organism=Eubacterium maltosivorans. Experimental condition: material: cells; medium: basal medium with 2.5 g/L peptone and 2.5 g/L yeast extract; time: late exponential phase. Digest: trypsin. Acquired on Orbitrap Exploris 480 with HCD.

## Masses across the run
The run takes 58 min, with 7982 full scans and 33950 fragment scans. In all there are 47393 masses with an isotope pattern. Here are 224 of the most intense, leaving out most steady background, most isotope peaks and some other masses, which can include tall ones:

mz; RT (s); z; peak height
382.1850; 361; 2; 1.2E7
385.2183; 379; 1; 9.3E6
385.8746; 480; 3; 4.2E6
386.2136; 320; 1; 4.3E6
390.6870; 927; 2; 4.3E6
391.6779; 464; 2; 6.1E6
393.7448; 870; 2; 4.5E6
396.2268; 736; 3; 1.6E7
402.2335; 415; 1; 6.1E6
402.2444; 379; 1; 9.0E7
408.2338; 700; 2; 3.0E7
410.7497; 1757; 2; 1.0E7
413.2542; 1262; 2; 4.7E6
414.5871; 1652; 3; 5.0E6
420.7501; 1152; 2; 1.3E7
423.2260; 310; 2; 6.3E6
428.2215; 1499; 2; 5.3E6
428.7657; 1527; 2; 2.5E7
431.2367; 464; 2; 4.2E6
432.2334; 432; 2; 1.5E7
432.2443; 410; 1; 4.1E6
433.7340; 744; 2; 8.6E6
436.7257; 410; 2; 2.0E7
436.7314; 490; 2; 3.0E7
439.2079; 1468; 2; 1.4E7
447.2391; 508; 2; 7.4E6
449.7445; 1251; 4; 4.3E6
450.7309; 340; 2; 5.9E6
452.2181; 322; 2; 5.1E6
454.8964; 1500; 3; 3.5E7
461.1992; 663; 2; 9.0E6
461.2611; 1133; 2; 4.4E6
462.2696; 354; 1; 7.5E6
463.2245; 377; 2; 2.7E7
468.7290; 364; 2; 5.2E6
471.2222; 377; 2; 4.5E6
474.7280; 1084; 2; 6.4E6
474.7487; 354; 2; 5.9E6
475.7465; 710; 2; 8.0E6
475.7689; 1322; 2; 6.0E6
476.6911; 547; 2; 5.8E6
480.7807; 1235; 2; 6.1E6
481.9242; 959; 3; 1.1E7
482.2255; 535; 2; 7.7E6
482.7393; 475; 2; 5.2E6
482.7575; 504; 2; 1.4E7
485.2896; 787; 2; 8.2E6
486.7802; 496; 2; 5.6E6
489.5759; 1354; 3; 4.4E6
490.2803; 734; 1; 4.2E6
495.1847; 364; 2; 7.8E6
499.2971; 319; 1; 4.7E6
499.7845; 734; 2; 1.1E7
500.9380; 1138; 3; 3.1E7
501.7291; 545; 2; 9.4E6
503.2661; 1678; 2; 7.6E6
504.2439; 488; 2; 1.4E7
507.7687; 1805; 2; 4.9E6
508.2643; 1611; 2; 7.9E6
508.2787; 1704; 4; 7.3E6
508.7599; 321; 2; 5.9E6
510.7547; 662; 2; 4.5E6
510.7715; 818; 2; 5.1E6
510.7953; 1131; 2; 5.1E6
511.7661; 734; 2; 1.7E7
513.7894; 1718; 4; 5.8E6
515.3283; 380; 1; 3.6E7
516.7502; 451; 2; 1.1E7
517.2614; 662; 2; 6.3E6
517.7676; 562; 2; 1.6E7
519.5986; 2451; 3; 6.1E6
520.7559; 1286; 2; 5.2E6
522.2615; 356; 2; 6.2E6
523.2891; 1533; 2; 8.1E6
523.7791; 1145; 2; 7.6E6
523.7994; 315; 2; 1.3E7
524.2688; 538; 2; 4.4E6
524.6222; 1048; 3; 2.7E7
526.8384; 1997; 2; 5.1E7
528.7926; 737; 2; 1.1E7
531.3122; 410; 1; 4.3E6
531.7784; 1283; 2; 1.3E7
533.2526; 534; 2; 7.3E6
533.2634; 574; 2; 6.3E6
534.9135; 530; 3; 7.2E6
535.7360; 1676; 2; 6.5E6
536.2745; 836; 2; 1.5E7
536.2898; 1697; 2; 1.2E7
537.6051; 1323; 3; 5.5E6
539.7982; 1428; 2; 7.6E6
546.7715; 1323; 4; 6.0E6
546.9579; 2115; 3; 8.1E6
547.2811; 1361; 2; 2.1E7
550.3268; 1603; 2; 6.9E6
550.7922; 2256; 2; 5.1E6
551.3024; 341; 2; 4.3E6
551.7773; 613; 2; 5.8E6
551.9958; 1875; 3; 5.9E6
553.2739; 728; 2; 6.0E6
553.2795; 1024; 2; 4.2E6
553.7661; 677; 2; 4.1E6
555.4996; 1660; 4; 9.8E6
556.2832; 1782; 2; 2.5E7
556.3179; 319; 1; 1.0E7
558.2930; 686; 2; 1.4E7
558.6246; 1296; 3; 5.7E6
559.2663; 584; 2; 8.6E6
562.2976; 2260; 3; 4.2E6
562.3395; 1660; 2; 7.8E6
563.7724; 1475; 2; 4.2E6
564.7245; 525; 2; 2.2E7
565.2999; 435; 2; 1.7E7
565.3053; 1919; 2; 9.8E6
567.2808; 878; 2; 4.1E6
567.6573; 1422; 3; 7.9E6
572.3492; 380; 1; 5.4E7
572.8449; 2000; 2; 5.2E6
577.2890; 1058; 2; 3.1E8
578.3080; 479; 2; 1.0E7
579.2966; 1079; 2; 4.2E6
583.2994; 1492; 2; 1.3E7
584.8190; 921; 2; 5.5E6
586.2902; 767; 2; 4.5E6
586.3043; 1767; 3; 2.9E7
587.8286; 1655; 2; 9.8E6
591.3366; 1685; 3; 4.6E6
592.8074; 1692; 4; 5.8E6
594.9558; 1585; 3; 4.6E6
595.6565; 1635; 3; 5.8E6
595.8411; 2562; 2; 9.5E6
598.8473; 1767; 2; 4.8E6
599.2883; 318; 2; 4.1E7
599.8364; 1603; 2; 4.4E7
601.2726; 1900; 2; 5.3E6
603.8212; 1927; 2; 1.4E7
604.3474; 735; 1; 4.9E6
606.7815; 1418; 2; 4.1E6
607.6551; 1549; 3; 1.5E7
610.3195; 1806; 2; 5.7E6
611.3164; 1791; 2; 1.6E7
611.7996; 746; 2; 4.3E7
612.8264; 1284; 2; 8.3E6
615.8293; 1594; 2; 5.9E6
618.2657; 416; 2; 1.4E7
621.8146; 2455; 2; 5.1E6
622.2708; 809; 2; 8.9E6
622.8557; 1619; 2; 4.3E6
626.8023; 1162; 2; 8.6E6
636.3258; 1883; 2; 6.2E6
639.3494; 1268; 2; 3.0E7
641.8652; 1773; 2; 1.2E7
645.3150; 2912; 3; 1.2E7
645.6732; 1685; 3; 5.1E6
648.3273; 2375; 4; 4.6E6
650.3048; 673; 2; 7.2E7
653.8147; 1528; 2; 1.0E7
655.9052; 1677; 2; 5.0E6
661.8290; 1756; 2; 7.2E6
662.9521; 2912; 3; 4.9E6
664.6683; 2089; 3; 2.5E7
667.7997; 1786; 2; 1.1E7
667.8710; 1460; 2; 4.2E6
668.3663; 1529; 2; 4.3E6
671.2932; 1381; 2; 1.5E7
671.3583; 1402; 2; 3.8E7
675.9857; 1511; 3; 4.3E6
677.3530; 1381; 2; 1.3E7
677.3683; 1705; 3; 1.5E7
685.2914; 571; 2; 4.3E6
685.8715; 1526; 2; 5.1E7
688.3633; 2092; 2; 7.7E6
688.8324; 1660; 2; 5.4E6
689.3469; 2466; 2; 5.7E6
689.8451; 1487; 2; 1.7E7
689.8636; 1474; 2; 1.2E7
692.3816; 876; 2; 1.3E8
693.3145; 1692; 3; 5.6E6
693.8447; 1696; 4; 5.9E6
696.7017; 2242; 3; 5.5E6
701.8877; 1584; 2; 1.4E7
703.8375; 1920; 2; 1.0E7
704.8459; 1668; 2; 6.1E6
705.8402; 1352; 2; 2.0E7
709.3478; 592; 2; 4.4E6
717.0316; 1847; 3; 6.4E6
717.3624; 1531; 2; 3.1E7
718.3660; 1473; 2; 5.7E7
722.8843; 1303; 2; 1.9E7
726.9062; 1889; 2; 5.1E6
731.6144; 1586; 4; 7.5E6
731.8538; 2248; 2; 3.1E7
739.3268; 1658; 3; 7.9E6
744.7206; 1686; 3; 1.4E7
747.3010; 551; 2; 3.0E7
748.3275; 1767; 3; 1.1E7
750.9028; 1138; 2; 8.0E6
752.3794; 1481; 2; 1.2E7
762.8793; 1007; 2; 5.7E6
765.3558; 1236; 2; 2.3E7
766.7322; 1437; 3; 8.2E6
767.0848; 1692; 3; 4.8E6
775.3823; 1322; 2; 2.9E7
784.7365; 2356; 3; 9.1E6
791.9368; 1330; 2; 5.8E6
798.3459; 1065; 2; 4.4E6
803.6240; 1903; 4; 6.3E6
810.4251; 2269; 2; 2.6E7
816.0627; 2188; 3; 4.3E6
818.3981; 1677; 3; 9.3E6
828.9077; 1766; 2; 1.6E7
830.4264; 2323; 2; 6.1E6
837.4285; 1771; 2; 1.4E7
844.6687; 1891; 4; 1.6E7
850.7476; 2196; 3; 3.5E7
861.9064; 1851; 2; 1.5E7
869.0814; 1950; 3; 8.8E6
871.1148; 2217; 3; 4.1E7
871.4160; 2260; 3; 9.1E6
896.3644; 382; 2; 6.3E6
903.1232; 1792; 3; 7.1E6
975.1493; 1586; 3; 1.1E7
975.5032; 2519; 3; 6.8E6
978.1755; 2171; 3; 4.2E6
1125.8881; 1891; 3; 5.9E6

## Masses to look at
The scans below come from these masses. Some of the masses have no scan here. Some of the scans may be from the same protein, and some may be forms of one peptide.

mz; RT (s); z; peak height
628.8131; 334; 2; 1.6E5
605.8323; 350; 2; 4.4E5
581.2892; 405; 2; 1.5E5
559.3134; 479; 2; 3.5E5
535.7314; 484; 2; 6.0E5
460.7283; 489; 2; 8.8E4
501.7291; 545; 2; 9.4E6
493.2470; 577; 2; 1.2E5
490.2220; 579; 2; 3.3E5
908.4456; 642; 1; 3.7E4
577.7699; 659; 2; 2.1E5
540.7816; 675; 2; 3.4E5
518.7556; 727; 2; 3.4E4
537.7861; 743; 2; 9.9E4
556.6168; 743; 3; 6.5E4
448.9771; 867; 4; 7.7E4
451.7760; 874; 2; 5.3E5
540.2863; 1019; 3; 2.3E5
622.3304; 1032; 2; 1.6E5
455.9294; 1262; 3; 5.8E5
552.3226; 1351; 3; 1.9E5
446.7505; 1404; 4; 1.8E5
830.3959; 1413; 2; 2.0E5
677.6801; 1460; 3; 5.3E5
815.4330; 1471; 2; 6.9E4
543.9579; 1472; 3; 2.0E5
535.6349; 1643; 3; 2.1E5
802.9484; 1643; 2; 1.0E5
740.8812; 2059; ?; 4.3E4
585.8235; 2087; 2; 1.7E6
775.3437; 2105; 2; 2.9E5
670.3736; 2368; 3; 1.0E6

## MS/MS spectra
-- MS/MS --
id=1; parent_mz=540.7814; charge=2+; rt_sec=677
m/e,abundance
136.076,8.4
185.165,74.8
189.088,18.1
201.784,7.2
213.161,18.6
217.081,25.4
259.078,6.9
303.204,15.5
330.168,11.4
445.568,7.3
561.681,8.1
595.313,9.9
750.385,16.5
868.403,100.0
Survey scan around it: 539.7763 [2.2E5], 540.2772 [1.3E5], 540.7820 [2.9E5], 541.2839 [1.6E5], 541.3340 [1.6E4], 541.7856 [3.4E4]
Candidate: VISGEYEGVK (very likely, 90%)
Protein: Pirin family protein (CPZ25_003805, A0A4P9C558)
Fragment assignments: 136.076 (Y immonium), 185.165 (a2), 213.161 (b2), 303.204 (y3), 595.313 (y5), 868.403 (y8)

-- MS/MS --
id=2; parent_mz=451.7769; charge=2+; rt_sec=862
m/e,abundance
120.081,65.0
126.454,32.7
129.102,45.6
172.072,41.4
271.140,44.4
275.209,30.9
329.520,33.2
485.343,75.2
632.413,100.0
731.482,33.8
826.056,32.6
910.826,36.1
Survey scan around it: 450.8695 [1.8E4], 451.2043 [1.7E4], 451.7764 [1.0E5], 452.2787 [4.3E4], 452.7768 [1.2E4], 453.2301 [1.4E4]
Candidate: NGVFPIKK (near certain, 99%)
Protein: Phosphoenolpyruvate carboxykinase (CPZ25_016515, A0A4V1GMD0)
Fragment assignments: 120.081 (F immonium), 129.102 (y1-H2O), 172.072 (b2), 271.140 (b3), 275.209 (y2), 485.343 (y4), 632.413 (y5), 731.482 (y6)

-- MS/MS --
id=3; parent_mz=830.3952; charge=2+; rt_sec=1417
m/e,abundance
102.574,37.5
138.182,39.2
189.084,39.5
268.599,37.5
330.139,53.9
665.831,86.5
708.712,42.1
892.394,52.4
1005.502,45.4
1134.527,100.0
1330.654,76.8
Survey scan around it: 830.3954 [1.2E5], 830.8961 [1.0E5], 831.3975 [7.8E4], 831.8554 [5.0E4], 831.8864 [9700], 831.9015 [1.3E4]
Candidate: ASGNPVEIDQFEEPK (very likely, 90%)
Protein: Flavoprotein (CPZ25_010125, A0A4P9C860)
Fragment assignments: 330.139 (b4), 665.831 (y11 2+), 892.394 (y7), 1005.502 (y8), 1134.527 (y9), 1330.654 (y11)

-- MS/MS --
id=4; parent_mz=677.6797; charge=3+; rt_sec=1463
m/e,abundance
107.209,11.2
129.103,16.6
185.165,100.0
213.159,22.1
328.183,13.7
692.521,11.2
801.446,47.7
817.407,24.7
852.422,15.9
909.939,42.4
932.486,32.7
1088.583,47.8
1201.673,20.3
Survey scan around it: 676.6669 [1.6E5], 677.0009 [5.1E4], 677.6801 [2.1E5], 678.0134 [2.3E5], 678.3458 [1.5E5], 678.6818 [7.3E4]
Candidate: VIDANGEMLGVMPTKEAQK (very likely, 90%)
Protein: Translation initiation factor IF-3 (infC, A0A4P9C753)
Fragment assignments: 129.103 (y1-H2O), 185.165 (a2), 213.159 (b2), 328.183 (b3), 801.446 (y7), 852.422 (y16 2+), 909.939 (y17 2+), 932.486 (y8), 1088.583 (y10), 1201.673 (y11)

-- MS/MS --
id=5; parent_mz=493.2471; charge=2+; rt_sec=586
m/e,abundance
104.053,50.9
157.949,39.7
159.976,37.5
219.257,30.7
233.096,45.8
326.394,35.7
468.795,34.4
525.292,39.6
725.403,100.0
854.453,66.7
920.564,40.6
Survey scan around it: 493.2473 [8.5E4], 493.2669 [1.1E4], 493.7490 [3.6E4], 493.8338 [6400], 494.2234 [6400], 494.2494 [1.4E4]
Candidate: MESLNVHR (very likely, 90%)
Protein: Phosphoenolpyruvate carboxykinase (CPZ25_016515, A0A4V1GMD0)
Fragment assignments: 104.053 (M immonium), 233.096 (a2), 525.292 (y4), 725.403 (y6), 854.453 (y7)

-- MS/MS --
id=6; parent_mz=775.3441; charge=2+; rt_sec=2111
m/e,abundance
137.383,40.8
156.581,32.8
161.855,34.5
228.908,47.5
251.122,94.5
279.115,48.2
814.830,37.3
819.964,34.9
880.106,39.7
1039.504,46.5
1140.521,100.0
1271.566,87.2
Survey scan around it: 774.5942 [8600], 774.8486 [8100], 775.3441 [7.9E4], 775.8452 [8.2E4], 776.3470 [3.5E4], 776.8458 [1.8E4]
Candidate: MFMTDDSWYVVR (very likely, 90%)
Protein: Transcription termination/antitermination protein NusG (nusG, A0A4P9CEV2)
Fragment assignments: 251.122 (a2), 279.115 (b2), 1039.504 (y8), 1140.521 (y9), 1271.566 (y10)

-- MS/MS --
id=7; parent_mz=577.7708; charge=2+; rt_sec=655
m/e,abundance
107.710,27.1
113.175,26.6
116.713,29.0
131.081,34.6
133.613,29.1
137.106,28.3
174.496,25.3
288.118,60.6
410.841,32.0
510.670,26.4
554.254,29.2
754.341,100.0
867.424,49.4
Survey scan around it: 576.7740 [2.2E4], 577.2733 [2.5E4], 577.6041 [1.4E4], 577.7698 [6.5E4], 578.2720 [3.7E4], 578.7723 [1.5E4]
Candidate: SAEIAEDTYR (very likely, 90%)
Protein: Acyl-ACP thioesterase (CPZ25_015925, A0A4P9CAX0)
Fragment assignments: 131.081 (a2), 288.118 (b3), 554.254 (y4), 754.341 (y6), 867.424 (y7)

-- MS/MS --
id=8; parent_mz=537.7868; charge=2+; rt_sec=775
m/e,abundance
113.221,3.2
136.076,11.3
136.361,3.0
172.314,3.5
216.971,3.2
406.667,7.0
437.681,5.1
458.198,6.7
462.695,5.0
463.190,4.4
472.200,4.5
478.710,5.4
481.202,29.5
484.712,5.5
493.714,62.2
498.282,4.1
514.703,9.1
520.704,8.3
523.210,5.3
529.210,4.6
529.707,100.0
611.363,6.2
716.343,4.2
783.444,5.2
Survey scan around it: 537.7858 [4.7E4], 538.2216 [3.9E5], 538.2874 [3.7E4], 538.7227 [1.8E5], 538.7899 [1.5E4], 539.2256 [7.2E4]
Candidate: AGYTAIVSHR (very likely, 90%)
Protein: Enolase (eno, A0A4P9C965)
Fragment assignments: 136.076 (Y immonium), 498.282 (y4), 611.363 (y5), 783.444 (y7)

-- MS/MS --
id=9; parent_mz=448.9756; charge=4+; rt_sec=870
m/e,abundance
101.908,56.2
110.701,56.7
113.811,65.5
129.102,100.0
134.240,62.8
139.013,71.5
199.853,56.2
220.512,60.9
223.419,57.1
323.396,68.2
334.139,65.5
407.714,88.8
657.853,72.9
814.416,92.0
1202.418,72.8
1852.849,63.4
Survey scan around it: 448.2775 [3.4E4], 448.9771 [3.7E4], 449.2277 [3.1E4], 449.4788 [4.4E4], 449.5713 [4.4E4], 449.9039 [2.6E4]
Candidate: VTDYGTVDKPPKMEGR (toss-up, 60%) / another sequence or form (toss-up, 40%)
Protein: Translation initiation factor IF-3 (infC, A0A4P9C753), if the peptide is right
Fragment assignments: 407.714 (y7 2+), 657.853 (y12 2+), 814.416 (y7)

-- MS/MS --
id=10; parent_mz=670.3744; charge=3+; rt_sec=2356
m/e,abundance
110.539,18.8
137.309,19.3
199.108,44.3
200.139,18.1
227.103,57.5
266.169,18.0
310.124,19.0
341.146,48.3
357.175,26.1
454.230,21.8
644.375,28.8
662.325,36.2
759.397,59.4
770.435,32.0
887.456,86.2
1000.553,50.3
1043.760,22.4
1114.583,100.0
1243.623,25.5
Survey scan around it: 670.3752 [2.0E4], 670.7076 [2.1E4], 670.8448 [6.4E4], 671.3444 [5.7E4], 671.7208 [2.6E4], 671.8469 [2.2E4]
Candidate: no peptide assigned

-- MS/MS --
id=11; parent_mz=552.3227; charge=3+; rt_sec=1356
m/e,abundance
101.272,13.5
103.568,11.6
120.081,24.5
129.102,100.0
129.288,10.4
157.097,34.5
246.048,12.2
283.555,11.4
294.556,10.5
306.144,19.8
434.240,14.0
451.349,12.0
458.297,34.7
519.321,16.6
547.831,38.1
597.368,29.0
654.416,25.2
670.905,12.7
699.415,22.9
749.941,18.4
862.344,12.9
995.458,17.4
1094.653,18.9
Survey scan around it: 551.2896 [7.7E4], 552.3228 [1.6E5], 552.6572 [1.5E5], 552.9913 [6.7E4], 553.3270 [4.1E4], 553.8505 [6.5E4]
Candidate: GVTGFVGPASKPVPLTK (near certain, 99%)
Protein: Transcription termination/antitermination protein NusG (nusG, A0A4P9CEV2)
Fragment assignments: 120.081 (F immonium), 129.102 (a2), 157.097 (b2), 306.144 (TGF internal), 458.297 (y4), 519.321 (y10 2+), 547.831 (y11 2+), 597.368 (y12 2+), 654.416 (y6), 670.905 (y13 2+), 699.415 (y14 2+), 749.941 (y15 2+), 1094.653 (y11)

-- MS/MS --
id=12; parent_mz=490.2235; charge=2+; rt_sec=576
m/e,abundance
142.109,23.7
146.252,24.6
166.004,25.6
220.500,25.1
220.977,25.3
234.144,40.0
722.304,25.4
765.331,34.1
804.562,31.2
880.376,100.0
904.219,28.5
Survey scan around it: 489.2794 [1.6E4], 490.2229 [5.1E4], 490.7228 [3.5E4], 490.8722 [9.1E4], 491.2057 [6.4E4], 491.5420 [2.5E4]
Candidate: VDEWTDSK (likely, 75%) / another sequence or form (long shot, 25%)
Protein: Acyl-ACP thioesterase (CPZ25_015925, A0A4P9CAX0), if the peptide is right
Fragment assignments: 234.144 (y2), 765.331 (y6), 880.376 (y7)

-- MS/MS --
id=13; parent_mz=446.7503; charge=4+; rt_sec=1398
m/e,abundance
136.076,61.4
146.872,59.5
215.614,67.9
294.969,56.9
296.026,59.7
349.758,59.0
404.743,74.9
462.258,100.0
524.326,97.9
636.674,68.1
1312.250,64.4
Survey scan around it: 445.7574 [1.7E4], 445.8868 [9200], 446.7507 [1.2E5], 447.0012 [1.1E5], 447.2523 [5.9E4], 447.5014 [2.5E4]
Candidate: TVKGQYAIDGAGVHLVR (toss-up, 60%) / another sequence or form (toss-up, 40%)
Protein: Pirin family protein (CPZ25_003805, A0A4P9C558), if the peptide is right
Fragment assignments: 136.076 (Y immonium), 404.743 (y8 2+), 462.258 (y9 2+), 524.326 (y4)

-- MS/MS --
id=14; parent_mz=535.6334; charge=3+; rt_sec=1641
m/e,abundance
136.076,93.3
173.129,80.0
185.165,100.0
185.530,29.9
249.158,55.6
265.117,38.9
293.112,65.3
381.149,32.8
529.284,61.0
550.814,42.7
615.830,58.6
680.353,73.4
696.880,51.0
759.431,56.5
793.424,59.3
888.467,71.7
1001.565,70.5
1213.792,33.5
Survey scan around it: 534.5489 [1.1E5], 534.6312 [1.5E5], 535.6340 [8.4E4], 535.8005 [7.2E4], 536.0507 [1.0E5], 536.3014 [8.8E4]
Candidate: IVYEVLEEEKVVR (very likely, 90%)
Protein: Endoribonuclease YoeB (CPZ25_006975, A0A4P9C6G3)
Fragment assignments: 136.076 (Y immonium), 185.165 (a2), 265.117 (YE-CO internal), 293.112 (YE internal), 550.814 (y9 2+), 696.880 (y11 2+), 759.431 (y6), 888.467 (y7), 1001.565 (y8)

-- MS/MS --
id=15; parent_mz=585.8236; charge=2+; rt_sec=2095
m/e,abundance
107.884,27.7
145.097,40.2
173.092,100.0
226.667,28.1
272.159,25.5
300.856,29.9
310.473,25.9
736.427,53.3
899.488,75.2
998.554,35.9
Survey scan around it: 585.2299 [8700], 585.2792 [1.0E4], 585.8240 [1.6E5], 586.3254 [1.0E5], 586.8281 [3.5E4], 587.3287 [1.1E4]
Candidate: TAVYTLFDIK (very likely, 90%)
Protein: Oleate hydratase (CPZ25_004205, A0A4V1GLQ0)
Fragment assignments: 145.097 (a2), 173.092 (b2), 272.159 (b3), 736.427 (y6), 899.488 (y7), 998.554 (y8)

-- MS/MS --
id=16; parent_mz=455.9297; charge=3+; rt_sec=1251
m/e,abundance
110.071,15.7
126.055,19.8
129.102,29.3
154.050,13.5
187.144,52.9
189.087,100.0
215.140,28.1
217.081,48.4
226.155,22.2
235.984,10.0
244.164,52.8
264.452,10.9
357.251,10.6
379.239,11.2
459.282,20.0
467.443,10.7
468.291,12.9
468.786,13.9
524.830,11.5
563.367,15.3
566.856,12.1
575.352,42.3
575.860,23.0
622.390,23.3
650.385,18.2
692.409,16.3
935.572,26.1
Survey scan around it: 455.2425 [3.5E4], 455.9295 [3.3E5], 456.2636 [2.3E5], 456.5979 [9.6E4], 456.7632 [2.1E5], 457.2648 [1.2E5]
Candidate: SETLEAIHKLPK (very likely, 90%)
Protein: Phosphoenolpyruvate carboxykinase (CPZ25_016515, A0A4V1GMD0)
Fragment assignments: 110.071 (H immonium), 129.102 (y1-H2O), 187.144 (TL-CO internal), 189.087 (a2), 215.140 (TL internal), 217.081 (b2), 226.155 (y2-H2O), 244.164 (y2), 357.251 (y3), 459.282 (y8-H2O 2+), 468.291 (y8 2+), 524.830 (y9 2+), 575.352 (y10 2+), 935.572 (y8)

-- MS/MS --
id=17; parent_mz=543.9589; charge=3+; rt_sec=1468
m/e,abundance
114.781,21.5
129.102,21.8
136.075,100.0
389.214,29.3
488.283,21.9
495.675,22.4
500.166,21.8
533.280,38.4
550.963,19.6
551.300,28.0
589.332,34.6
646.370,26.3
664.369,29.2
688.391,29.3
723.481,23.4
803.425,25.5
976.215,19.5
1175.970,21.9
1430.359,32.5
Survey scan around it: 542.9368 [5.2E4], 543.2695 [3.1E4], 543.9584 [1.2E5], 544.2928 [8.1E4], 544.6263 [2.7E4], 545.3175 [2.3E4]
Candidate: HIQATLYDVTVNAGK (near certain, 99%)
Protein: Pirin family protein (CPZ25_003805, A0A4P9C558)
Fragment assignments: 129.102 (y1-H2O), 136.075 (Y immonium), 389.214 (y4), 488.283 (y5), 533.280 (b5-H2O), 551.300 (b5), 589.332 (y6), 646.370 (b6-H2O), 664.369 (b6), 688.391 (y7), 803.425 (y8)

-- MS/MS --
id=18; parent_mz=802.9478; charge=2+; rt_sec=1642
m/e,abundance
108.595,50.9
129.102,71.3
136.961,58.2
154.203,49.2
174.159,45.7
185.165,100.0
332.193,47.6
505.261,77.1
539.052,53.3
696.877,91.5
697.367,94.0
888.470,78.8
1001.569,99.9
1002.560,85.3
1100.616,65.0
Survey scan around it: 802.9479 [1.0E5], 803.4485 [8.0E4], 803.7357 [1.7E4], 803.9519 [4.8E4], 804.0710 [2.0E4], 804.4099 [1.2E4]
The same neutral mass as scan 14, in a different charge state and at about the same time. Recurring here: that scan's y7, y8 and y11 2+.
Candidate: IVYEVLEEEKVVR (very likely, 90%)
Protein: Endoribonuclease YoeB (CPZ25_006975, A0A4P9C6G3)
Fragment assignments: 185.165 (a2), 505.261 (b4), 696.877 (y11 2+), 888.470 (y7), 1001.569 (y8), 1100.616 (y9)

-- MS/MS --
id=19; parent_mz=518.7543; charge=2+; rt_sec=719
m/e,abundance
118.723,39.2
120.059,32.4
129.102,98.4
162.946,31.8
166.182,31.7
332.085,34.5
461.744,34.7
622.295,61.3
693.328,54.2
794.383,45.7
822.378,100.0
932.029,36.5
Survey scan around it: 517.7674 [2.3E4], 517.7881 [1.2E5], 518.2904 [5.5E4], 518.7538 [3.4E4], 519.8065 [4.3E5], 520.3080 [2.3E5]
Candidate: LTEAFGNER (very likely, 90%)
Protein: 2-dehydropantoate 2-reductase (CPZ25_003850, A0A4P9C4Z5)
Fragment assignments: 622.295 (y5), 693.328 (y6), 822.378 (y7)

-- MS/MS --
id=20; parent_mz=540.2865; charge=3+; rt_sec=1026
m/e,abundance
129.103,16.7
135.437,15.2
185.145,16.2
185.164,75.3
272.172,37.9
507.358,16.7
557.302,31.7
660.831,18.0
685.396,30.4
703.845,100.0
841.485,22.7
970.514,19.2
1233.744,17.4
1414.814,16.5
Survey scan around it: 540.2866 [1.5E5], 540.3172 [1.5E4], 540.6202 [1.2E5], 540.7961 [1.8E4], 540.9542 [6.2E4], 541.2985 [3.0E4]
Candidate: VISGEYEGVKGVEPR (very likely, 90%)
Protein: Pirin family protein (CPZ25_003805, A0A4P9C558)
Fragment assignments: 185.164 (a2), 272.172 (y2), 557.302 (y5), 685.396 (y6), 703.845 (y13 2+), 841.485 (y8)

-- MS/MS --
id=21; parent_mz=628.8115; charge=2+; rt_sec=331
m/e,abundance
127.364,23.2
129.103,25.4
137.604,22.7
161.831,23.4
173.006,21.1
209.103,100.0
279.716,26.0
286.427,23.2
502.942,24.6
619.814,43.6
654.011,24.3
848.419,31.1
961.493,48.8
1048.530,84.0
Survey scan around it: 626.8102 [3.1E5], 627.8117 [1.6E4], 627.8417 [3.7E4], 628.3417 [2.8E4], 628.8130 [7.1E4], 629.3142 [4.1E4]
Candidate: AHSLASNNDSLK (very likely, 90%)
Protein: Phosphoenolpyruvate carboxykinase (CPZ25_016515, A0A4V1GMD0)
Fragment assignments: 129.103 (y1-H2O), 209.103 (b2), 619.814 (precursor-H2O 2+), 848.419 (y8), 961.493 (y9), 1048.530 (y10)

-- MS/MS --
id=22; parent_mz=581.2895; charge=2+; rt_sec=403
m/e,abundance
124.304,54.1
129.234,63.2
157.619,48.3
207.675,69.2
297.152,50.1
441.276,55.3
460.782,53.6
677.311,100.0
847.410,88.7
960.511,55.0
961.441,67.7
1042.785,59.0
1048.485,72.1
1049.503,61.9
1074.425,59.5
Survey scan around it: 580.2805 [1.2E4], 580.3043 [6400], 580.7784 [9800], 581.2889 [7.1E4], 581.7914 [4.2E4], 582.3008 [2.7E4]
Candidate: ISNGIDETGQK (very likely, 90%)
Protein: Flavodoxin (CPZ25_006575, A0A4P9C6Q2)
Fragment assignments: 297.152 (b3-H2O), 677.311 (y6), 847.410 (y8), 961.441 (y9), 1048.485 (y10)

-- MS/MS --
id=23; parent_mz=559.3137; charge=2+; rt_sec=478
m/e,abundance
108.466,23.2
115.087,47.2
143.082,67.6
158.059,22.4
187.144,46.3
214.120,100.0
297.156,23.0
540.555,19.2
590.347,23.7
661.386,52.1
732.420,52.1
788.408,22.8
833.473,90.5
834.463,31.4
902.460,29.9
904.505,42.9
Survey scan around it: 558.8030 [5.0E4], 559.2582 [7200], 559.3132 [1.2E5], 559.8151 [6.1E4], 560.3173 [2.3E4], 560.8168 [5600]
Candidate: AAAATAATVAATK (near certain, 99%)
Protein: Oleate hydratase (CPZ25_004205, A0A4V1GLQ0)
Fragment assignments: 115.087 (a2), 143.082 (b2), 214.120 (b3), 590.347 (y6), 661.386 (y7), 732.420 (y8), 833.473 (y9), 904.505 (y10)

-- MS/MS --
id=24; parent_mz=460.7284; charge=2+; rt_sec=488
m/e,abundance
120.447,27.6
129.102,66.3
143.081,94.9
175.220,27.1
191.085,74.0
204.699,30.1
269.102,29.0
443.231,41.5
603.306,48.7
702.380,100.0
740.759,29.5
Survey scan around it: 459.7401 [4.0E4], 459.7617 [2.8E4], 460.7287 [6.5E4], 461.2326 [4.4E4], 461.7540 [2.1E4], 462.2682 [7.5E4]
Candidate: SMVNNDIK (very likely, 90%)
Protein: UDP-glucose 4-epimerase (galE, A0A4P9C6I2)
Fragment assignments: 129.102 (y1-H2O), 191.085 (a2), 603.306 (y5), 702.380 (y6)

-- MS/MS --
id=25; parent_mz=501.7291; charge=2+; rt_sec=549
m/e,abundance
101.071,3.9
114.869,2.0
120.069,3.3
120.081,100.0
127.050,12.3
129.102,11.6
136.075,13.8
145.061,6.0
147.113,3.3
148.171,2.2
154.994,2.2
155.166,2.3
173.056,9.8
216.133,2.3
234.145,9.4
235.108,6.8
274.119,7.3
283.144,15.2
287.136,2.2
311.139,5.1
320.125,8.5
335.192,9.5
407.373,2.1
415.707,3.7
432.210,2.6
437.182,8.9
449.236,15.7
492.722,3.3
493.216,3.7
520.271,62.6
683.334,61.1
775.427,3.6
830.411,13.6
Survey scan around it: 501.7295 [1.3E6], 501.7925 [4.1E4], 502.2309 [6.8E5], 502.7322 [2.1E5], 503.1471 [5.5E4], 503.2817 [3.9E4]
Candidate: GDFYANTSK (near certain, 99%)
Protein: XRE family transcriptional regulator (CPZ25_005370, A0A4P9C5X8)
Fragment assignments: 120.081 (F immonium), 129.102 (y1-H2O), 136.075 (Y immonium), 145.061 (a2), 147.113 (y1), 173.056 (b2), 216.133 (y2-H2O), 234.145 (y2), 235.108 (YA internal), 283.144 (FY-CO internal), 287.136 (ANT internal), 311.139 (FY internal), 320.125 (b3), 335.192 (y3), 415.707 (y7 2+), 432.210 (y4-NH3), 449.236 (y4), 492.722 (precursor-H2O 2+), 493.216 (precursor-NH3 2+), 520.271 (y5), 683.334 (y6), 830.411 (y7)

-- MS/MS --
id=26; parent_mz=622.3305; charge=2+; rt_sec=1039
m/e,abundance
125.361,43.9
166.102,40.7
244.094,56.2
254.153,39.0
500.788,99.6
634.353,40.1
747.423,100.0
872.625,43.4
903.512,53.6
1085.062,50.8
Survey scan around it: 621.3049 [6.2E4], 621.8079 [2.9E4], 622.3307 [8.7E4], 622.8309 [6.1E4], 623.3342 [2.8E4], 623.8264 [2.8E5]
Candidate: AGDPGVLIASSEK (very likely, 90%)
Protein: UDP-glucose 4-epimerase (galE, A0A4P9C6I2)
Fragment assignments: 244.094 (b3), 500.788 (y10 2+), 634.353 (y6), 747.423 (y7), 903.512 (y9)

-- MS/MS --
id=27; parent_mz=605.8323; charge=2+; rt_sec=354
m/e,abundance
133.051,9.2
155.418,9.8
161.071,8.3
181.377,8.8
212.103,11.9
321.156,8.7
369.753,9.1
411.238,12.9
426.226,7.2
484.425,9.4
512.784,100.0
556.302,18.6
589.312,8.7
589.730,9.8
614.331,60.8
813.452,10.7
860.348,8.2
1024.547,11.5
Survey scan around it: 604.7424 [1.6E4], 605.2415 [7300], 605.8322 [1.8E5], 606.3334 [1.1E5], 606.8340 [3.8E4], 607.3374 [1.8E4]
Candidate: VSPNAKPPVC(pam)K (likely, 75%) / another sequence or form (long shot, 25%)
Protein: Translation initiation factor IF-3 (infC, A0A4P9C753), if the peptide is right
Fragment assignments: 212.103 (PN internal), 321.156 (y2), 512.784 (y9 2+), 556.302 (y10 2+), 614.331 (y5), 813.452 (y7), 1024.547 (y9)

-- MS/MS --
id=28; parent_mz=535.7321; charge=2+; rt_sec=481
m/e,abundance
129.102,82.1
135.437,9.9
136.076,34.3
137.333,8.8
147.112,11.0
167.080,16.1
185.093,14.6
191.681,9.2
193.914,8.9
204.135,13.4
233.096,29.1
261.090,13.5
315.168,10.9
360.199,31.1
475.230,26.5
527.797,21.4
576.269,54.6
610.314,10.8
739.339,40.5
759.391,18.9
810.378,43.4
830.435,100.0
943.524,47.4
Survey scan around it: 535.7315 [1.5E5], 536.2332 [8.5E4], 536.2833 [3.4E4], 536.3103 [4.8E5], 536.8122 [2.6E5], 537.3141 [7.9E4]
Candidate: EMAYTDQGR (near certain, 99%)
Protein: Translation initiation factor IF-3 (infC, A0A4P9C753)
Fragment assignments: 136.076 (Y immonium), 233.096 (a2), 261.090 (b2), 360.199 (y3), 475.230 (y4), 576.269 (y5), 739.339 (y6), 810.378 (y7)

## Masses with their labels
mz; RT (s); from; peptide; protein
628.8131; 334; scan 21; AHSLASNNDSLK; Phosphoenolpyruvate carboxykinase (A0A4V1GMD0)
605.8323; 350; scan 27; VSPNAKPPVC(pam)K (uncertain); infC, if the peptide is right
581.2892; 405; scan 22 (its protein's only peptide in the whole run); ISNGIDETGQK; Flavodoxin (A0A4P9C6Q2) (rests on one peptide)
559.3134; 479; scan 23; AAAATAATVAATK; Oleate hydratase (A0A4V1GLQ0)
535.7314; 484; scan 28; EMAYTDQGR; infC
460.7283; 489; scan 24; SMVNNDIK; galE
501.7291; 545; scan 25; GDFYANTSK; XRE family transcriptional regulator (A0A4P9C5X8)
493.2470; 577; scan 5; MESLNVHR; Phosphoenolpyruvate carboxykinase (A0A4V1GMD0)
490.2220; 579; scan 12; VDEWTDSK (uncertain); Acyl-ACP thioesterase (A0A4P9CAX0), if the peptide is right
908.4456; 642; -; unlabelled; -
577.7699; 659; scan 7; SAEIAEDTYR; Acyl-ACP thioesterase (A0A4P9CAX0)
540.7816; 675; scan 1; VISGEYEGVK; Pirin family protein (A0A4P9C558)
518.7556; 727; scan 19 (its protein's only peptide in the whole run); LTEAFGNER; 2-dehydropantoate 2-reductase (A0A4P9C4Z5) (rests on one peptide)
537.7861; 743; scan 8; AGYTAIVSHR; eno
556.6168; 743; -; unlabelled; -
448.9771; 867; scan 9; VTDYGTVDKPPKMEGR (uncertain); infC, if the peptide is right
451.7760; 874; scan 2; NGVFPIKK; Phosphoenolpyruvate carboxykinase (A0A4V1GMD0)
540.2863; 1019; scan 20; VISGEYEGVKGVEPR; Pirin family protein (A0A4P9C558)
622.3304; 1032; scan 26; AGDPGVLIASSEK; galE
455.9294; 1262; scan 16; SETLEAIHKLPK; Phosphoenolpyruvate carboxykinase (A0A4V1GMD0)
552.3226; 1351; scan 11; GVTGFVGPASKPVPLTK; nusG
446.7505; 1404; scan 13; TVKGQYAIDGAGVHLVR (uncertain); Pirin family protein (A0A4P9C558), if the peptide is right
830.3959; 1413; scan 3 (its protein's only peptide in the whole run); ASGNPVEIDQFEEPK; Flavoprotein (A0A4P9C860) (rests on one peptide)
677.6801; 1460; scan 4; VIDANGEMLGVMPTKEAQK; infC
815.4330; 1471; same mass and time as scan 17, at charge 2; HIQATLYDVTVNAGK; Pirin family protein (A0A4P9C558)
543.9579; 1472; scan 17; HIQATLYDVTVNAGK; Pirin family protein (A0A4P9C558)
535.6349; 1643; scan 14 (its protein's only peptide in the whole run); IVYEVLEEEKVVR; Endoribonuclease YoeB (A0A4P9C6G3) (rests on one peptide)
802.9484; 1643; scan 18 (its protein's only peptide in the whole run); IVYEVLEEEKVVR; Endoribonuclease YoeB (A0A4P9C6G3) (rests on one peptide)
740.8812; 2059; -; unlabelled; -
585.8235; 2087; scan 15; TAVYTLFDIK; Oleate hydratase (A0A4V1GLQ0)
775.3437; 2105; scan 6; MFMTDDSWYVVR; nusG
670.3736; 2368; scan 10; unlabelled; -

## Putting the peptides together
- Scans 1, 17 and 20: 3 peptides of Pirin family protein (CPZ25_003805, A0A4P9C558). These scans cover residues 153-182 of its 281 residues. Scan 13 may belong here too.
- Scans 2, 5, 16 and 21: 4 peptides of Phosphoenolpyruvate carboxykinase (CPZ25_016515, A0A4V1GMD0). These scans cover residues 1-8, 136-147, 223-230 and 382-393 of its 589 residues.
- Scans 4 and 28: 2 peptides of Translation initiation factor IF-3 (infC, A0A4P9C753). These scans cover residues 38-56 and 146-154 of its 191 residues. Scans 9 and 27 may belong here too.
- Scans 6 and 11: 2 peptides of Transcription termination/antitermination protein NusG (nusG, A0A4P9CEV2). These scans cover residues 76-87 and 91-107 of its 180 residues.
- Scans 15 and 23: 2 peptides of Oleate hydratase (CPZ25_004205, A0A4V1GLQ0). These scans cover residues 19-31 and 541-550 of its 575 residues.
- Scans 24 and 26: 2 peptides of UDP-glucose 4-epimerase (galE, A0A4P9C6I2). These scans cover residues 103-110 and 283-295 of its 330 residues.